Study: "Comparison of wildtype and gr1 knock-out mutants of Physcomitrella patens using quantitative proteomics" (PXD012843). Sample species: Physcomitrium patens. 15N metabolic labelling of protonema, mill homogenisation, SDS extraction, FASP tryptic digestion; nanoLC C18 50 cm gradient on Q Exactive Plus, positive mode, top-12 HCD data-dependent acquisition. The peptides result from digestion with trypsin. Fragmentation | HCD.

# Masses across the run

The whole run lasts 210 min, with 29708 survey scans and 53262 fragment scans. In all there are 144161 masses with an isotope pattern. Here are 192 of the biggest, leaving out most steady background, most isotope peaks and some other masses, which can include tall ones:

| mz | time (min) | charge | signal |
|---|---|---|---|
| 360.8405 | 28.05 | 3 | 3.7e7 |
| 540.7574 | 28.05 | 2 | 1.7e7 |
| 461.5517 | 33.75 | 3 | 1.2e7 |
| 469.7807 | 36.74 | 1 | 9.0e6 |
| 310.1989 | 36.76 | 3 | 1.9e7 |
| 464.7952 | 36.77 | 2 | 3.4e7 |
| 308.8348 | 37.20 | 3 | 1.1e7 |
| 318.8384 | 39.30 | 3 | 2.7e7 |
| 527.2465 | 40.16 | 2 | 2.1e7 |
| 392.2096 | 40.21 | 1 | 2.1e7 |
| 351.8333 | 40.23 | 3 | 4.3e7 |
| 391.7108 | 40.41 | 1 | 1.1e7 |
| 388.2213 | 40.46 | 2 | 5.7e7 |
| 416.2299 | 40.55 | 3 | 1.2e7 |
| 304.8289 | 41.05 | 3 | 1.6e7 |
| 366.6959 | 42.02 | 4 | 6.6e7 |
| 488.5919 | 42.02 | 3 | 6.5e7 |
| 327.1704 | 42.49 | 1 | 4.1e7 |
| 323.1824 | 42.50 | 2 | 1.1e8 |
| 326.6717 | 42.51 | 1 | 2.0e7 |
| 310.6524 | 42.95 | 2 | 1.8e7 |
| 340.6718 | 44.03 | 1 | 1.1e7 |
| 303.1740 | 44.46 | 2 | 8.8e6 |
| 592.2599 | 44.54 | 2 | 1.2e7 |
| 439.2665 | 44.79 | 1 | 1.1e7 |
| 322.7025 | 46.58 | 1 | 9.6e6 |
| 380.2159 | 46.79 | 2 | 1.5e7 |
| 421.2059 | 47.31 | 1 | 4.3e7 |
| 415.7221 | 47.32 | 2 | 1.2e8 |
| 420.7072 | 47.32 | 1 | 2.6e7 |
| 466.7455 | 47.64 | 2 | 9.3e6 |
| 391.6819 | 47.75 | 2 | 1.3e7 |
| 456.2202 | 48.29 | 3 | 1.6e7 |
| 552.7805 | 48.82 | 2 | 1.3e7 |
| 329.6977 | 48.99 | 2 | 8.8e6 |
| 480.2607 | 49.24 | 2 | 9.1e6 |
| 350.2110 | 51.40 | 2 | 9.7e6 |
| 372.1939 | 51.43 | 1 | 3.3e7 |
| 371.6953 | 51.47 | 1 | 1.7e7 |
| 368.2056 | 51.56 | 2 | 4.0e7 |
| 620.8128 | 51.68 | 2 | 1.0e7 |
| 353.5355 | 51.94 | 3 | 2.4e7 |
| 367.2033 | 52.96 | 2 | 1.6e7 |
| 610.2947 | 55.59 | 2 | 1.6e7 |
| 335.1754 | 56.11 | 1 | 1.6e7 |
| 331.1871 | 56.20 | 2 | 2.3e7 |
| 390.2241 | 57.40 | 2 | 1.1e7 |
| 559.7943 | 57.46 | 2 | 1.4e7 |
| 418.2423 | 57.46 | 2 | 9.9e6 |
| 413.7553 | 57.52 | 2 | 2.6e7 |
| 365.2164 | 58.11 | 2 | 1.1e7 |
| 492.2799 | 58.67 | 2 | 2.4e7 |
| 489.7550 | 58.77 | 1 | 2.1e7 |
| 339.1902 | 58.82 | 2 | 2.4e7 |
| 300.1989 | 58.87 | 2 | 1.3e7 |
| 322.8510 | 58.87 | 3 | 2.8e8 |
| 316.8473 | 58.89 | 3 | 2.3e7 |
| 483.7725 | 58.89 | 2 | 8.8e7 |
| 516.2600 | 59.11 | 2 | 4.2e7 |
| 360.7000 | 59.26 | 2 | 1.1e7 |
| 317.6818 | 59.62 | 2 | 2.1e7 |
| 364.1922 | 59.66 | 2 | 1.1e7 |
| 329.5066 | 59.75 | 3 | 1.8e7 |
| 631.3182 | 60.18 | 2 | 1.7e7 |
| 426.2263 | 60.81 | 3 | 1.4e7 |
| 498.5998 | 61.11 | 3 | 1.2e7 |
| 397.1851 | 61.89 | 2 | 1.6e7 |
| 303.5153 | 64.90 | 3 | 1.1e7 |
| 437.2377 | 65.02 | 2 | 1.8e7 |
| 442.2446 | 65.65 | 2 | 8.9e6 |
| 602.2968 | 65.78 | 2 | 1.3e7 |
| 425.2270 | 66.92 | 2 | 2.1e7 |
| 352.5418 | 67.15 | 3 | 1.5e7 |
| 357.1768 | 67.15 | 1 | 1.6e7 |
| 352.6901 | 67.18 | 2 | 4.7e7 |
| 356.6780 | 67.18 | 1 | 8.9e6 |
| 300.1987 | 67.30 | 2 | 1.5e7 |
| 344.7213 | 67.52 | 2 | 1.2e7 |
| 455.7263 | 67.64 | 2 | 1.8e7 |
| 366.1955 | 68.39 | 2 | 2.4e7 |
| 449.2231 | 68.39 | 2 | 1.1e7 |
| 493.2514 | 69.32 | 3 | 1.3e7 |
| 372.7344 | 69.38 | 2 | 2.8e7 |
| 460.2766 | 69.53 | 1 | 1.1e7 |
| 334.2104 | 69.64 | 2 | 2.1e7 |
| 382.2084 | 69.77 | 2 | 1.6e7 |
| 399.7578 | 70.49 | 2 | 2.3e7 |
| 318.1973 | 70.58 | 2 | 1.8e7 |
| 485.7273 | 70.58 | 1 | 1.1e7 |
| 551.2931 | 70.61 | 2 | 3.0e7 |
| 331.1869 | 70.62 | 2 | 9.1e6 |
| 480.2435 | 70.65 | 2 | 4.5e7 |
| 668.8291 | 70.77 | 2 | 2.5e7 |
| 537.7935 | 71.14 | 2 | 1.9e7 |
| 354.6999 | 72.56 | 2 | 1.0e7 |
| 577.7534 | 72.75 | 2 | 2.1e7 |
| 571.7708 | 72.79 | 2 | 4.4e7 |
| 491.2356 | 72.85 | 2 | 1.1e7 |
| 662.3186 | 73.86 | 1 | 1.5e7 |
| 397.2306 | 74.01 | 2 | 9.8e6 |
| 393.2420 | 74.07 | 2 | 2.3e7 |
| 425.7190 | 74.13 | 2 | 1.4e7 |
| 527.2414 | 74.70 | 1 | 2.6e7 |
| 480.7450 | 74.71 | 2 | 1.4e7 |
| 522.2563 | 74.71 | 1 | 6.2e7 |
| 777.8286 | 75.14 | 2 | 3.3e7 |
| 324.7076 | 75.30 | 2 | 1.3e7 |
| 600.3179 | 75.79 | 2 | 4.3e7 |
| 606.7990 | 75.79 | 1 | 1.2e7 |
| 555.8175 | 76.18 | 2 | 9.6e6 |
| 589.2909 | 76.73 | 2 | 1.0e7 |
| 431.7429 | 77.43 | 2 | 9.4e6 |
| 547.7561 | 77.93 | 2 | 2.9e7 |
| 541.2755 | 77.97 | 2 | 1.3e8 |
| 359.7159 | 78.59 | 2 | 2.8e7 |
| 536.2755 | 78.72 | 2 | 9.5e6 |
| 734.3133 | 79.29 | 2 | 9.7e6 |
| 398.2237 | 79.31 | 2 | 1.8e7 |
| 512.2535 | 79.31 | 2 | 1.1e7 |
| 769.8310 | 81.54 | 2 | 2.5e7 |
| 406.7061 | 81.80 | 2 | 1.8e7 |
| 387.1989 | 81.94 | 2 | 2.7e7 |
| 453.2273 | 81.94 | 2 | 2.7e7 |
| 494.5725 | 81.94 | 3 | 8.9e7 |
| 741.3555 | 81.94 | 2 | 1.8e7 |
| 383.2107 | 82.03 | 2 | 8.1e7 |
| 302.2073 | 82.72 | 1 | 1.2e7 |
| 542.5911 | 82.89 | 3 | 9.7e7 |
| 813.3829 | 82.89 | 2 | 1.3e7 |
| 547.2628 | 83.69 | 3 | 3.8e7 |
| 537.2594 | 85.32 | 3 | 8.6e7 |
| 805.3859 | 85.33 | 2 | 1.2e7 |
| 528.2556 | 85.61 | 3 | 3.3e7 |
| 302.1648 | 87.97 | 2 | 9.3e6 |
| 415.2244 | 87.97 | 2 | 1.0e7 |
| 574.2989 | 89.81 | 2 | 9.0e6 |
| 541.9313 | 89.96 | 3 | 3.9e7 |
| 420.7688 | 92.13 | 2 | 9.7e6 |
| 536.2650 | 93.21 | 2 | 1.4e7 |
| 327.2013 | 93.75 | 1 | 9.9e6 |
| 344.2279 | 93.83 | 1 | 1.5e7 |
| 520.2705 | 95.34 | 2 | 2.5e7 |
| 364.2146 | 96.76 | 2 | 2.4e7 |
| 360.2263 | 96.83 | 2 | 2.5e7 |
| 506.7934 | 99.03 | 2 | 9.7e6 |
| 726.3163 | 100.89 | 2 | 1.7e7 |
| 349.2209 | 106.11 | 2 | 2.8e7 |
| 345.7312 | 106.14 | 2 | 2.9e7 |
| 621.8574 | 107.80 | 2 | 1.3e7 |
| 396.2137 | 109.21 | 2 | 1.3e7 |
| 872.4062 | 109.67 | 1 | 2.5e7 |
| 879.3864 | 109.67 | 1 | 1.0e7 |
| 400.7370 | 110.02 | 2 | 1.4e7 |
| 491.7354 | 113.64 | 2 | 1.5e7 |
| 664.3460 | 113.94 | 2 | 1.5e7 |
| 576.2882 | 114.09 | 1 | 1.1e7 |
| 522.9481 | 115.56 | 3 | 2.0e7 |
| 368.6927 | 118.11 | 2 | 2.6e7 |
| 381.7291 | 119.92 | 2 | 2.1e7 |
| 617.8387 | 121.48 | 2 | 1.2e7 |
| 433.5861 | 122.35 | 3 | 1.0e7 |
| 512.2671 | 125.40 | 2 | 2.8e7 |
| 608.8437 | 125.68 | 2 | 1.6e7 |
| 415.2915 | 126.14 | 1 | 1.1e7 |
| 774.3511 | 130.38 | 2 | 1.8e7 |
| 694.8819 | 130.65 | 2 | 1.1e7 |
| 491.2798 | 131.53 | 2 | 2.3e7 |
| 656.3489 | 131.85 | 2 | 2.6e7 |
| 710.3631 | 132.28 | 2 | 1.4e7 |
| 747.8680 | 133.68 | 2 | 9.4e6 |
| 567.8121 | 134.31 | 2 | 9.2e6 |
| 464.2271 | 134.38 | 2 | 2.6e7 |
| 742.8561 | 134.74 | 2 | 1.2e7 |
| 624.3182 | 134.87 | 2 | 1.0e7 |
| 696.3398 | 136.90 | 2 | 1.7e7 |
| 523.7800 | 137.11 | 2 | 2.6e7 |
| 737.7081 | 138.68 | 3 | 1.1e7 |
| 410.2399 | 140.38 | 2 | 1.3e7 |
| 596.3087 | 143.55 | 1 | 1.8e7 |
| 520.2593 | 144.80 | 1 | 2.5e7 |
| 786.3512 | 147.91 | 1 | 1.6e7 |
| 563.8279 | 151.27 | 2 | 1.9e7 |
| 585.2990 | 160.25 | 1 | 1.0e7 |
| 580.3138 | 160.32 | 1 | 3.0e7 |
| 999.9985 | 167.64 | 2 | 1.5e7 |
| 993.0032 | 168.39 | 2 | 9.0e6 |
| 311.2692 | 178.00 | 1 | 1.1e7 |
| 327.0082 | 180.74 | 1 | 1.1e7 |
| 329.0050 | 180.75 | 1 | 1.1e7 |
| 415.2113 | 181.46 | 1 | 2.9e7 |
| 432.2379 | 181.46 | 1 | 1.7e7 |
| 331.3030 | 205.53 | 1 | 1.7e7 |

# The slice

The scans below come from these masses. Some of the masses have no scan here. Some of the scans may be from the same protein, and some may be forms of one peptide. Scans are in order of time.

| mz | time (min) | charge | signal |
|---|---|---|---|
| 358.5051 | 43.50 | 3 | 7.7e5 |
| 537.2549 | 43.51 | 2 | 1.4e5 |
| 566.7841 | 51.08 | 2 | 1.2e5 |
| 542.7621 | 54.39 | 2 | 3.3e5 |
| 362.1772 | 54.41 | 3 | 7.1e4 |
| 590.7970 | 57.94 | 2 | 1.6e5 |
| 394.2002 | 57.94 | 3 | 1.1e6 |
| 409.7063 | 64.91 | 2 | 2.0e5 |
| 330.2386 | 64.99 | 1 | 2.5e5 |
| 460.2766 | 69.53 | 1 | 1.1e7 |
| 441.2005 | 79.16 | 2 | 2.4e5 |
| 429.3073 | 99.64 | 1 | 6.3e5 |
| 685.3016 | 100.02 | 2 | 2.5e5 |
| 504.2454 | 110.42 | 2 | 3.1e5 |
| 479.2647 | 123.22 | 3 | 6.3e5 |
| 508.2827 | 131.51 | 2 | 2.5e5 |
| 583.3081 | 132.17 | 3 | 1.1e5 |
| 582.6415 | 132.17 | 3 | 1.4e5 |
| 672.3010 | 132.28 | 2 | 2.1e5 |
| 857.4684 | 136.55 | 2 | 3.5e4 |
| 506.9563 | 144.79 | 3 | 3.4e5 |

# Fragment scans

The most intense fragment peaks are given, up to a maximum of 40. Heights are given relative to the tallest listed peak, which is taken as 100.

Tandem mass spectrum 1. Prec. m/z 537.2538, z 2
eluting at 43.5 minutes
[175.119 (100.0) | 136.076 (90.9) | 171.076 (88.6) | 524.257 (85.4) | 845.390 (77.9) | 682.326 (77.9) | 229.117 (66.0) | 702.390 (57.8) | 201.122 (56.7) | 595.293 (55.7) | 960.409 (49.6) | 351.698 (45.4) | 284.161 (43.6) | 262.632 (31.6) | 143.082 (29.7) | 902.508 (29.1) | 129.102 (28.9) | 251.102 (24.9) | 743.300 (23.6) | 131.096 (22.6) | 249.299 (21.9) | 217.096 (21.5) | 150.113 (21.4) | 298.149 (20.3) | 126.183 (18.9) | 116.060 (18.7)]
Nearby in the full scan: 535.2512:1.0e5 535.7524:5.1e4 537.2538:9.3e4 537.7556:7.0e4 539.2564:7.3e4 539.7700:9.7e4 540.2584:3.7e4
Top candidate: IDYSAPHDR (99%)
From: GST C-terminal domain-containing protein (LOC112291309, A0A7I4ASA6)
Labelled peaks: 175.12 [y1], 136.08 [immonium Y], 524.26 [y4], 845.39 [y7], 682.33 [y6], 229.12 [b2], 201.12 [a2], 595.29 [y5], 960.41 [y8], 262.63 [y4²⁺], 251.10 [internal-YS], 298.15 [y5²⁺]

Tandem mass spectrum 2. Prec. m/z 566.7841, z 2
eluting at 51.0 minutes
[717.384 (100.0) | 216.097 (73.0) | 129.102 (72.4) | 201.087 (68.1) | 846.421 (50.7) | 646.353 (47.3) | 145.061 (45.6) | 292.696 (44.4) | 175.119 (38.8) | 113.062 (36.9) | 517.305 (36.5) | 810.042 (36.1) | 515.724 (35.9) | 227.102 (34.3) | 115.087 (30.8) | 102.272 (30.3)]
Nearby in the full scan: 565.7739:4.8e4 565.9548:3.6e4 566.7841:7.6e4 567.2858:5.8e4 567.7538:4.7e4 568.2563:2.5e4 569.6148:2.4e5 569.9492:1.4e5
Top candidate: SGAAEAEGTIAR (99%)
From: Uncharacterized protein (LOC112276974, A0A7I4DIC5)
Labelled peaks: 717.38 [y7], 216.10 [b3], 201.09 [internal-AE], 846.42 [y8], 646.35 [y6], 145.06 [b2], 175.12 [y1], 517.31 [y5]

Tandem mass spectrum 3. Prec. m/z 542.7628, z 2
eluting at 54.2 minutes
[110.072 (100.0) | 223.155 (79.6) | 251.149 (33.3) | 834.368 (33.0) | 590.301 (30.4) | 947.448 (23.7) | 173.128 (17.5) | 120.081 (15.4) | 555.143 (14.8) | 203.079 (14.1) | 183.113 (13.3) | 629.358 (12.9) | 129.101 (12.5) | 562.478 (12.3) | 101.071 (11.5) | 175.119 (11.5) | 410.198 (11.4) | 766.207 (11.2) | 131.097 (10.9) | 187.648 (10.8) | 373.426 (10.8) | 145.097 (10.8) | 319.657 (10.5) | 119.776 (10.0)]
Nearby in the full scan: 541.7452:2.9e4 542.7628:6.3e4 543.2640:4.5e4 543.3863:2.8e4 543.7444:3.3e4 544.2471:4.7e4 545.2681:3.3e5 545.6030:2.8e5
Top candidate: HIEDWGTAR (95%)
From: Uncharacterized protein (LOC112277508, A9U005)
Labelled peaks: 110.07 [immonium H], 223.16 [a2], 251.15 [b2], 834.37 [y7], 590.30 [y5], 947.45 [y8], 175.12 [y1]

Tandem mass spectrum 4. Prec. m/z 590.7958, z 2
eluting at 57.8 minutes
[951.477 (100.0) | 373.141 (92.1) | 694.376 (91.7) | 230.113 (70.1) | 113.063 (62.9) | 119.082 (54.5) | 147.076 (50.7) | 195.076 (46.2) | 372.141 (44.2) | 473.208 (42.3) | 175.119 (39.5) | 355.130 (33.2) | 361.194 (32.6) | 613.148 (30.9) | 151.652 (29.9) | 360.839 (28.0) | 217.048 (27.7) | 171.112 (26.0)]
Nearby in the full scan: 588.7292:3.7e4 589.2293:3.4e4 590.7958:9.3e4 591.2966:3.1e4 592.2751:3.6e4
Top candidate: TQGEAPVHWR (90%)
From: glycerate dehydrogenase (LOC112272755, A9U188)
Labelled peaks: 951.48 [y8], 694.38 [y5], 230.11 [b2], 175.12 [y1], 361.19 [y2]

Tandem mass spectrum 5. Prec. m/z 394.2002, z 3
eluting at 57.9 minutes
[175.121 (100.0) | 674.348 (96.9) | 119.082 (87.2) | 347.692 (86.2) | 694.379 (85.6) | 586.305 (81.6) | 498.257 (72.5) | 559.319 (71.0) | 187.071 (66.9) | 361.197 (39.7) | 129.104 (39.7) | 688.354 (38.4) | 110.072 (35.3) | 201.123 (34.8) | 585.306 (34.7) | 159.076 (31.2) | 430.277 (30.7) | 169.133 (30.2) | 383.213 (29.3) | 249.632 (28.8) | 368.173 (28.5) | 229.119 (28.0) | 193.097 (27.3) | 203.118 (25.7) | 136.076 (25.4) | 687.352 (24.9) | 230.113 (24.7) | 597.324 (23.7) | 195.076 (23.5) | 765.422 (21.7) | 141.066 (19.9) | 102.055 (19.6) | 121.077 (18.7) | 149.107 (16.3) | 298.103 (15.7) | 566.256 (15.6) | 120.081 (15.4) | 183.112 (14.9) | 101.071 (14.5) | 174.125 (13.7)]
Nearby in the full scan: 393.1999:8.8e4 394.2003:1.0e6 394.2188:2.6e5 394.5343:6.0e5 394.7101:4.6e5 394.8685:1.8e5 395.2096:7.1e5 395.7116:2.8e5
Same neutral mass as scan 4, in a different charge state and at about the same time. Shared peaks include that scan's b2, y1, y2 and y5.
Top candidate: TQGEAPVHWR (99%)
From: glycerate dehydrogenase (LOC112272755, A9U188)
Labelled peaks: 175.12 [y1], 347.69 [y5²⁺], 694.38 [y5], 498.26 [y3], 361.20 [y2], 110.07 [immonium H], 383.21 [y6²⁺], 249.63 [y3²⁺], 230.11 [b2], 597.32 [y4], 765.42 [y6], 102.06 [immonium E], 566.26 [b6-H2O], 101.07 [immonium Q]

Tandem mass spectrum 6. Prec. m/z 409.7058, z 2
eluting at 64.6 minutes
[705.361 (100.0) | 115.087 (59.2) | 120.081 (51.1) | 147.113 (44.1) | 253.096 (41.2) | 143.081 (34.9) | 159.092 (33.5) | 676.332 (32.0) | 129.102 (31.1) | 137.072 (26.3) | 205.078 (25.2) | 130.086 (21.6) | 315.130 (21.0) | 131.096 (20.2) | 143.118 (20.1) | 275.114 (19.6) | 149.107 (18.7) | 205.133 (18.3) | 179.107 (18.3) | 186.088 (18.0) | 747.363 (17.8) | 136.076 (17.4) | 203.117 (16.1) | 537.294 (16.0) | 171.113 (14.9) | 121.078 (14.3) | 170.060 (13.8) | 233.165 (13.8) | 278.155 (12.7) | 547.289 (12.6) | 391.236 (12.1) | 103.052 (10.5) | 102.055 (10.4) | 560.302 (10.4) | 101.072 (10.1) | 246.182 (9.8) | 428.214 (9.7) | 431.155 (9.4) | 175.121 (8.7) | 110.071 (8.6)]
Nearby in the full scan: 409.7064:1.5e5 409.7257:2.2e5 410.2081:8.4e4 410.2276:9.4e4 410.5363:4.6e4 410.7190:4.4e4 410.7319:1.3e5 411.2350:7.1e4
Top candidate: AAEDWVK (99%)
From: X8 domain-containing protein (LOC112275017, A9T438)
Labelled peaks: 115.09 [a2], 147.11 [y1], 143.08 [b2], 159.09 [immonium W], 676.33 [y5], 129.10 [y1-H2O], 130.09 [y1-NH3], 747.36 [y6], 547.29 [y4], 102.06 [immonium E], 246.18 [y2], 431.16 [internal-EDW]

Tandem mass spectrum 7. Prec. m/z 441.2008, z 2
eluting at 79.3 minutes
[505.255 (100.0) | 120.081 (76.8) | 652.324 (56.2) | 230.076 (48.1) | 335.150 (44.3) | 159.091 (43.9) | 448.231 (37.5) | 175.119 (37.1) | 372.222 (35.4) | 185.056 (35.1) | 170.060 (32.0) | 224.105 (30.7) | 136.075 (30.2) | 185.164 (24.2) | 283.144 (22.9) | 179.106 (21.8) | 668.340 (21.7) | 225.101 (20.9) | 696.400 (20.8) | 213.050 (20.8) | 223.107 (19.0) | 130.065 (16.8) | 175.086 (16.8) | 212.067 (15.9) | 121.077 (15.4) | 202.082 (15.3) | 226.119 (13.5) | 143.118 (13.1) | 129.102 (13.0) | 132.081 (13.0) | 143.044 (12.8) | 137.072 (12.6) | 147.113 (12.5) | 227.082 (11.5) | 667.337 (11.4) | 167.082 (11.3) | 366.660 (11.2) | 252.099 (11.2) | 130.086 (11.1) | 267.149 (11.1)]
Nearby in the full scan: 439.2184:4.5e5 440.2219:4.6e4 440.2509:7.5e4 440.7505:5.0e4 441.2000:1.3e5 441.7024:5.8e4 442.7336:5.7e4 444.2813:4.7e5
Top candidate: DNFGIC[Carbamidomethyl]R (99%)
From: glycerophosphodiester phosphodiesterase (LOC112276983, A0A2K1L345)
Labelled peaks: 505.26 [y4], 120.08 [immonium F], 652.32 [y5], 230.08 [b2], 335.15 [y2], 448.23 [y3], 175.12 [y1], 213.05 [b2-NH3], 212.07 [b2-H2O], 202.08 [a2]

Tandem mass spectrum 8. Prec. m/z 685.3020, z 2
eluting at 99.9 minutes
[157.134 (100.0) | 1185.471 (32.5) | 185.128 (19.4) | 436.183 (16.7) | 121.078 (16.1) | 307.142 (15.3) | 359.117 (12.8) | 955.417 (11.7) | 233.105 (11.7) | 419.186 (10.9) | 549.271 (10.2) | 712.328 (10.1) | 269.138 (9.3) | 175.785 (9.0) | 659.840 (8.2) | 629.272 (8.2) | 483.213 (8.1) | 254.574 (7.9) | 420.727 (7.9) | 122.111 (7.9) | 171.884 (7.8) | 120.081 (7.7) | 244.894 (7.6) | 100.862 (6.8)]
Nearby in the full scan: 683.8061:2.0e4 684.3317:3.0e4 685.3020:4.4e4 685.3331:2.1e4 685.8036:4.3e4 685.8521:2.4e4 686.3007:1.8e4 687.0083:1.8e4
Top candidate: AIDDGADYIEC[Carbamidomethyl]K (99%)
From: glycerophosphodiester phosphodiesterase (LOC112276983, A0A2K1L345)
Labelled peaks: 157.13 [a2], 1185.47 [y10], 185.13 [b2], 436.18 [y3], 307.14 [y2], 359.12 [internal-DDGA], 955.42 [y8], 549.27 [y4], 712.33 [y5]

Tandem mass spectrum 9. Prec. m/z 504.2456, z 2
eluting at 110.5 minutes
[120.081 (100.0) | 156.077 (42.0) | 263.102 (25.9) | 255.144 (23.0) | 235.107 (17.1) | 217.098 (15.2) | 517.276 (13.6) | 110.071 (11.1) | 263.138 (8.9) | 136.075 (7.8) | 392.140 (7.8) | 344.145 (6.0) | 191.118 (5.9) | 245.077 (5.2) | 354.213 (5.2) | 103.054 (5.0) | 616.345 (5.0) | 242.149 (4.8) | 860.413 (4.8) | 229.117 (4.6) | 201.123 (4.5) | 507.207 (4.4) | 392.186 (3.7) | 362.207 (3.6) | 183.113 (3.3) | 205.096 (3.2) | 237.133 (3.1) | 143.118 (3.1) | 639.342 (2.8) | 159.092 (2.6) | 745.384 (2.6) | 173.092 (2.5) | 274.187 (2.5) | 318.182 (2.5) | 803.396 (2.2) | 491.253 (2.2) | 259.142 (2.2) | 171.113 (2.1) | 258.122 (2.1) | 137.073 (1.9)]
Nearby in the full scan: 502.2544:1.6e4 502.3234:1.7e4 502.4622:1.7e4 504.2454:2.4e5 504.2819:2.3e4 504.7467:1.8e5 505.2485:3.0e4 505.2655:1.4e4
Top candidate: FDEVYVVH (99%)
From: GST C-terminal domain-containing protein (LOC112291309, A0A7I4ASA6)
Labelled peaks: 120.08 [immonium F], 156.08 [y1], 263.10 [b2], 255.14 [y2], 235.11 [a2], 517.28 [y4], 110.07 [immonium H], 263.14 [internal-VY], 136.08 [immonium Y], 344.15 [internal-DEV], 245.08 [internal-DE], 354.21 [y3], 616.35 [y5], 860.41 [y7], 229.12 [internal-EV], 201.12 [internal-EV-CO], 507.21 [internal-DEVY], 362.21 [internal-VYV], 237.13 [y2-H2O], 745.38 [y6], 491.25 [internal-EVYV], 259.14 [y4²⁺]

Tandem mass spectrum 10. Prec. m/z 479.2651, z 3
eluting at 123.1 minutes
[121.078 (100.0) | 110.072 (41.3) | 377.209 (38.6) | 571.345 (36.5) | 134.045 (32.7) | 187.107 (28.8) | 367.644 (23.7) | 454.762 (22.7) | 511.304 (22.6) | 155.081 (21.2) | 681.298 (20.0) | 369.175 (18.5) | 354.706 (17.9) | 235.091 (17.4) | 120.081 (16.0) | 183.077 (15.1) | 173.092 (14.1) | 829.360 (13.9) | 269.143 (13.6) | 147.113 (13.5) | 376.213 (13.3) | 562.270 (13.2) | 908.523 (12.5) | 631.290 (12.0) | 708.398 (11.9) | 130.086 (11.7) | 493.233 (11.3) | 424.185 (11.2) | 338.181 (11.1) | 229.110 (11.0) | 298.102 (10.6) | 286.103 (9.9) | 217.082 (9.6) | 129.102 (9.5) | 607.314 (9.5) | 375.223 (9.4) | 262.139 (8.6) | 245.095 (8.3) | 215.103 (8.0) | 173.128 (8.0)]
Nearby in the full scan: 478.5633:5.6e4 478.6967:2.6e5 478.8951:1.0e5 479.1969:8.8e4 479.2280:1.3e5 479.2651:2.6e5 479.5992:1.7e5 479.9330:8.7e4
Top candidate: EADVISLHPVLDK (99%)
From: glycerate dehydrogenase (LOC112272755, A9U188)
Labelled peaks: 110.07 [immonium H], 571.35 [y5], 454.76 [y8²⁺], 511.30 [y9²⁺], 354.71 [y6²⁺], 183.08 [b2-H2O], 173.09 [a2], 147.11 [y1], 908.52 [y8], 708.40 [y6], 130.09 [y1-NH3], 338.18 [internal-SLH], 298.10 [b3-H2O], 129.10 [y1-H2O], 375.22 [y3], 262.14 [y2]

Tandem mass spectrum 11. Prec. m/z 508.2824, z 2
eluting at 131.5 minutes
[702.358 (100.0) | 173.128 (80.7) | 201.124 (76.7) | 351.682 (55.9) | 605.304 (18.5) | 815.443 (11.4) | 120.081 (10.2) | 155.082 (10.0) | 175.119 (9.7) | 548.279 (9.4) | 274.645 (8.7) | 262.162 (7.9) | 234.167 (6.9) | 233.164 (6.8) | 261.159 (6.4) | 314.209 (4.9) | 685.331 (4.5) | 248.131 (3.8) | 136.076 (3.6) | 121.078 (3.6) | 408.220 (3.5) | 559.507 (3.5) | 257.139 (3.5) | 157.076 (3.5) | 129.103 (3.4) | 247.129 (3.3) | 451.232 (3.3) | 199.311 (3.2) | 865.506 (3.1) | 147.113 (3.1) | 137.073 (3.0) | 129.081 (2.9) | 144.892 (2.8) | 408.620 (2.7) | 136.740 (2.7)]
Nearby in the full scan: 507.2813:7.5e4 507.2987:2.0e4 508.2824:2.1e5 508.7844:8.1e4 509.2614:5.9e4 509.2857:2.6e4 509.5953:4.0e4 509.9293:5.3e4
Top candidate: SILPGPFER (99%)
From: X8 domain-containing protein (LOC112275017, A9T438)
Labelled peaks: 702.36 [y6], 173.13 [a2], 201.12 [b2], 351.68 [y6²⁺], 605.30 [y5], 815.44 [y7], 120.08 [immonium F], 155.08 [internal-PG], 175.12 [y1], 548.28 [y4], 274.65 [y4²⁺], 314.21 [b3], 685.33 [y6-NH3], 408.22 [y7²⁺], 451.23 [y3]

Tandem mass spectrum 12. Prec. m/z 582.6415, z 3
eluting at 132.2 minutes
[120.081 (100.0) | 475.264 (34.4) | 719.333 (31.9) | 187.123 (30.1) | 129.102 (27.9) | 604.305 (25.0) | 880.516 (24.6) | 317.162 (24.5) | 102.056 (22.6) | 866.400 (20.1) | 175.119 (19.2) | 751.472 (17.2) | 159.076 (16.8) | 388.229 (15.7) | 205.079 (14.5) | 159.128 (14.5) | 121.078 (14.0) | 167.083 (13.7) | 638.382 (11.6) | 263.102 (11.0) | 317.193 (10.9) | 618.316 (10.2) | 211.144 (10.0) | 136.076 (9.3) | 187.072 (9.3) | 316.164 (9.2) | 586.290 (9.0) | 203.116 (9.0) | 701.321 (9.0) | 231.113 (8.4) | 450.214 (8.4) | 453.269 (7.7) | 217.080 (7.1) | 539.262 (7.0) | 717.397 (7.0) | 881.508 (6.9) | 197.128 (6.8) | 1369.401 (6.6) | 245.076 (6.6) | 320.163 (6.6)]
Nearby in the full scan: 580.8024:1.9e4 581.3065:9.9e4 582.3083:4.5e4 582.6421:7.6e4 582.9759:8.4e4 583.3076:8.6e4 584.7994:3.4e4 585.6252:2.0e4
Top candidate: GEIKPLLEFDESAAAR (99%)
From: Uncharacterized protein (LOC112279335, A0A2K1KVR2)
Labelled peaks: 120.08 [immonium F], 475.26 [y5], 719.33 [y7], 604.31 [y6], 880.52 [b8], 102.06 [immonium E], 866.40 [y8], 175.12 [y1], 751.47 [b7], 159.08 [a2], 388.23 [y4], 638.38 [b6], 263.10 [internal-FD], 317.19 [y3], 211.14 [internal-PL], 187.07 [b2], 586.29 [y6-H2O], 701.32 [y7-H2O], 453.27 [internal-PLLE], 217.08 [internal-ES], 245.08 [internal-DE]

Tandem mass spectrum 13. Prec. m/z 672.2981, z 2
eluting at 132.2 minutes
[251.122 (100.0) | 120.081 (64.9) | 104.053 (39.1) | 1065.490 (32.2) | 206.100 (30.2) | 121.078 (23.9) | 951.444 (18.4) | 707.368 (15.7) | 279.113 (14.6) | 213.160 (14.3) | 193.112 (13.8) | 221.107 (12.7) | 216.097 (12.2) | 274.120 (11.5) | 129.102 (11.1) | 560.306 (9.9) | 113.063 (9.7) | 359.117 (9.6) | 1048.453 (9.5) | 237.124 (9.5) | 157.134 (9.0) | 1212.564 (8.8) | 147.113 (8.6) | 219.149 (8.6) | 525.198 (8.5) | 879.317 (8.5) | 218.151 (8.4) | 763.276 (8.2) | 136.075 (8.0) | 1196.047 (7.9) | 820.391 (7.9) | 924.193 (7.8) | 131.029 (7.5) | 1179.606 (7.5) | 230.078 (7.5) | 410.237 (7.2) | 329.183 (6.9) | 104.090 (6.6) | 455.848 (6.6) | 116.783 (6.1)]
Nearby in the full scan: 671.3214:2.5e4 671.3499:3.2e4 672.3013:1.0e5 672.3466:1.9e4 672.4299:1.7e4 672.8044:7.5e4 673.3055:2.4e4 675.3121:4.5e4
Top candidate: MFNDEFNDIAK (99%)
From: GST C-terminal domain-containing protein (LOC112291309, A0A7I4ASA6)
Labelled peaks: 251.12 [a2], 120.08 [immonium F], 104.05 [immonium M], 1065.49 [y9], 951.44 [y8], 707.37 [y6], 279.11 [b2], 129.10 [y1-H2O], 560.31 [y5], 1048.45 [y9-NH3], 1212.56 [y10], 147.11 [y1], 218.15 [y2], 230.08 [internal-ND]

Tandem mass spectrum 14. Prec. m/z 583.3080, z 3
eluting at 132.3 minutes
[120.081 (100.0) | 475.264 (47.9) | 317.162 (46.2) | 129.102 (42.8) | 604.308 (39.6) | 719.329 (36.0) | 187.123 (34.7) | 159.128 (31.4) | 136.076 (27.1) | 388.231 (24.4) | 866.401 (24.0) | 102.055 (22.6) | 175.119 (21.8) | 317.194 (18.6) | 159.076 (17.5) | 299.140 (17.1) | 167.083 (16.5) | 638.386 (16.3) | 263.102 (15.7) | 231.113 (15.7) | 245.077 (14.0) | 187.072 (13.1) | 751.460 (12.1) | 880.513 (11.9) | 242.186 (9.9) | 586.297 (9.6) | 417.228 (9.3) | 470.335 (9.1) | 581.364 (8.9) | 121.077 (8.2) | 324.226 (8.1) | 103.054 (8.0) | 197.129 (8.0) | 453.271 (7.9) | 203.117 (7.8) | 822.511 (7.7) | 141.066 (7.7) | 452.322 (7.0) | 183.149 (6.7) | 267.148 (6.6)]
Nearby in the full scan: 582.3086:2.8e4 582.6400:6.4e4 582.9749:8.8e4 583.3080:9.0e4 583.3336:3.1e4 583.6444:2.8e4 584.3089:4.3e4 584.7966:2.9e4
Top candidate: GEIKPLLEFDESAAAR via the M+2 peak (99%)
From: Uncharacterized protein (LOC112279335, A0A2K1KVR2)
Labelled peaks: 120.08 [immonium F], 475.26 [y5], 604.31 [y6], 719.33 [y7], 388.23 [y4], 866.40 [y8], 102.06 [immonium E], 175.12 [y1], 317.19 [y3], 159.08 [a2], 638.39 [b6], 263.10 [internal-FD], 245.08 [internal-DE], 187.07 [b2], 880.51 [b8], 242.19 [internal-IK], 586.30 [y6-H2O], 324.23 [internal-PLL], 453.27 [internal-PLLE], 452.32 [internal-IKPL]

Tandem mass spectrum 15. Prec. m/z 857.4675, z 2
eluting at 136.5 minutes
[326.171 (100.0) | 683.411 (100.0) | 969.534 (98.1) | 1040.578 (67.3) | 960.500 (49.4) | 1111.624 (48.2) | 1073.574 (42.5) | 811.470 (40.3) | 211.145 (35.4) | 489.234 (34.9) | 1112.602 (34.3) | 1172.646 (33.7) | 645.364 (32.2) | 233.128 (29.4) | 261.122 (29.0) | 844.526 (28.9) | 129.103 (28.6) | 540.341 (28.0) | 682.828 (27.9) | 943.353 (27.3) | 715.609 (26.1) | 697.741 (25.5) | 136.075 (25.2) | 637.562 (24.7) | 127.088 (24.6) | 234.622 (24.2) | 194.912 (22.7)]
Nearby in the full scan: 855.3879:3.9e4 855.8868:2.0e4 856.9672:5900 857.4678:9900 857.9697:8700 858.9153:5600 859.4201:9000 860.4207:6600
Top candidate: YPLDLAAGTGAPPQTIK via the M+1 peak (90%)
From: X8 domain-containing protein (LOC112275017, A9T438)
Labelled peaks: 326.17 [internal-PLD], 683.41 [y6], 969.53 [y10], 1040.58 [y11], 1111.62 [y12], 811.47 [y8], 211.15 [internal-PL], 489.23 [b4], 233.13 [a2], 261.12 [b2], 129.10 [y1-H2O], 136.08 [immonium Y]

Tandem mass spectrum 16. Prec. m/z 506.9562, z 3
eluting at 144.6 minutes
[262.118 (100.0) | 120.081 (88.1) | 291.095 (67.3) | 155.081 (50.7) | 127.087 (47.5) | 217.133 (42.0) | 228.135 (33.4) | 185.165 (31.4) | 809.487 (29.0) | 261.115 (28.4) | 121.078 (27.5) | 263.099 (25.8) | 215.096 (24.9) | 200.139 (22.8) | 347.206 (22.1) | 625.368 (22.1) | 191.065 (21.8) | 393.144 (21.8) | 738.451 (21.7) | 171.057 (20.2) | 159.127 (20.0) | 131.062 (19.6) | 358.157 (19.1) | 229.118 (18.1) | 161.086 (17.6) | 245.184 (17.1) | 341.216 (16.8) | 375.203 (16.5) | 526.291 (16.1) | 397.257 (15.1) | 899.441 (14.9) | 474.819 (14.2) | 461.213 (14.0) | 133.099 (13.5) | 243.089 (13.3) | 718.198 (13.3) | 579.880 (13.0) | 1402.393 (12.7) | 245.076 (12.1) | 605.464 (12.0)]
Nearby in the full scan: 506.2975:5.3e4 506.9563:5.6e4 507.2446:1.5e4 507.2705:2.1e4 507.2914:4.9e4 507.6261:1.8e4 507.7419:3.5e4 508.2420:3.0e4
Top candidate: GPVIDEVALVEHLK (90%)
From: glycerate dehydrogenase (LOC112272755, A9U188)
Labelled peaks: 155.08 [b2], 127.09 [a2], 809.49 [y7], 625.37 [y5], 738.45 [y6], 526.29 [y4], 397.26 [y3]

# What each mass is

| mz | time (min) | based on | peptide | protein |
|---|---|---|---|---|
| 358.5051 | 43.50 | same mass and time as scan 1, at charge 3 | IDYSAPHDR | GST C-terminal domain-containing protein (A0A7I4ASA6) |
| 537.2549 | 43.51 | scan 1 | IDYSAPHDR | GST C-terminal domain-containing protein (A0A7I4ASA6) |
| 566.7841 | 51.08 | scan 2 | SGAAEAEGTIAR | Uncharacterized protein (A0A7I4DIC5) |
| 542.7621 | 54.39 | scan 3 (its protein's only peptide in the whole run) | HIEDWGTAR | Uncharacterized protein (A9U005) (rests on one peptide) |
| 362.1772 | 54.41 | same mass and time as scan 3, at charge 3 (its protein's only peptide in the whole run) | HIEDWGTAR | Uncharacterized protein (A9U005) (rests on one peptide) |
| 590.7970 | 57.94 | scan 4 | TQGEAPVHWR | glycerate dehydrogenase (A9U188) |
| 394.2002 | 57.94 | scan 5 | TQGEAPVHWR | glycerate dehydrogenase (A9U188) |
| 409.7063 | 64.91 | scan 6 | AAEDWVK | X8 domain-containing protein (A9T438) |
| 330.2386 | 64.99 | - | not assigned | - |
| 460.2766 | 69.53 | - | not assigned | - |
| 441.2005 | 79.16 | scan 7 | DNFGIC[Carbamidomethyl]R | glycerophosphodiester phosphodiesterase (A0A2K1L345) |
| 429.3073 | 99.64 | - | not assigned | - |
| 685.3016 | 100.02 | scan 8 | AIDDGADYIEC[Carbamidomethyl]K | glycerophosphodiester phosphodiesterase (A0A2K1L345) |
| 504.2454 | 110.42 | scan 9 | FDEVYVVH | GST C-terminal domain-containing protein (A0A7I4ASA6) |
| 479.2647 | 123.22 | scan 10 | EADVISLHPVLDK | glycerate dehydrogenase (A9U188) |
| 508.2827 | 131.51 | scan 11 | SILPGPFER | X8 domain-containing protein (A9T438) |
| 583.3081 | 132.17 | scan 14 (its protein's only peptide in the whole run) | GEIKPLLEFDESAAAR via the M+2 peak | Uncharacterized protein (A0A2K1KVR2) (rests on one peptide) |
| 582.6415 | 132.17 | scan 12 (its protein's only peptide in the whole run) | GEIKPLLEFDESAAAR | Uncharacterized protein (A0A2K1KVR2) (rests on one peptide) |
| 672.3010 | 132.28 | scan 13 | MFNDEFNDIAK | GST C-terminal domain-containing protein (A0A7I4ASA6) |
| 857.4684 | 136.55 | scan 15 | YPLDLAAGTGAPPQTIK via the M+1 peak | X8 domain-containing protein (A9T438) |
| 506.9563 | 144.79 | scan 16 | GPVIDEVALVEHLK | glycerate dehydrogenase (A9U188) |

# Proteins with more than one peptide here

- Scans 1, 9 and 13: 3 peptides of GST C-terminal domain-containing protein (LOC112291309, A0A7I4ASA6). These scans cover residues 408-418, 503-510 and 569-577 of its 585 residues.
- Scans 4, 5, 10 and 16: 3 peptides of glycerate dehydrogenase (LOC112272755, A9U188). These scans cover residues 216-225, 236-248 and 274-287 of its 391 residues.
- Scans 6, 11 and 15: 3 peptides of X8 domain-containing protein (LOC112275017, A9T438). These scans cover residues 94-100, 321-329 and 342-358 of its 495 residues.
- Scans 7 and 8: 2 peptides of glycerophosphodiester phosphodiesterase (LOC112276983, A0A2K1L345). These scans cover residues 80-86 and 380-391 of its 768 residues.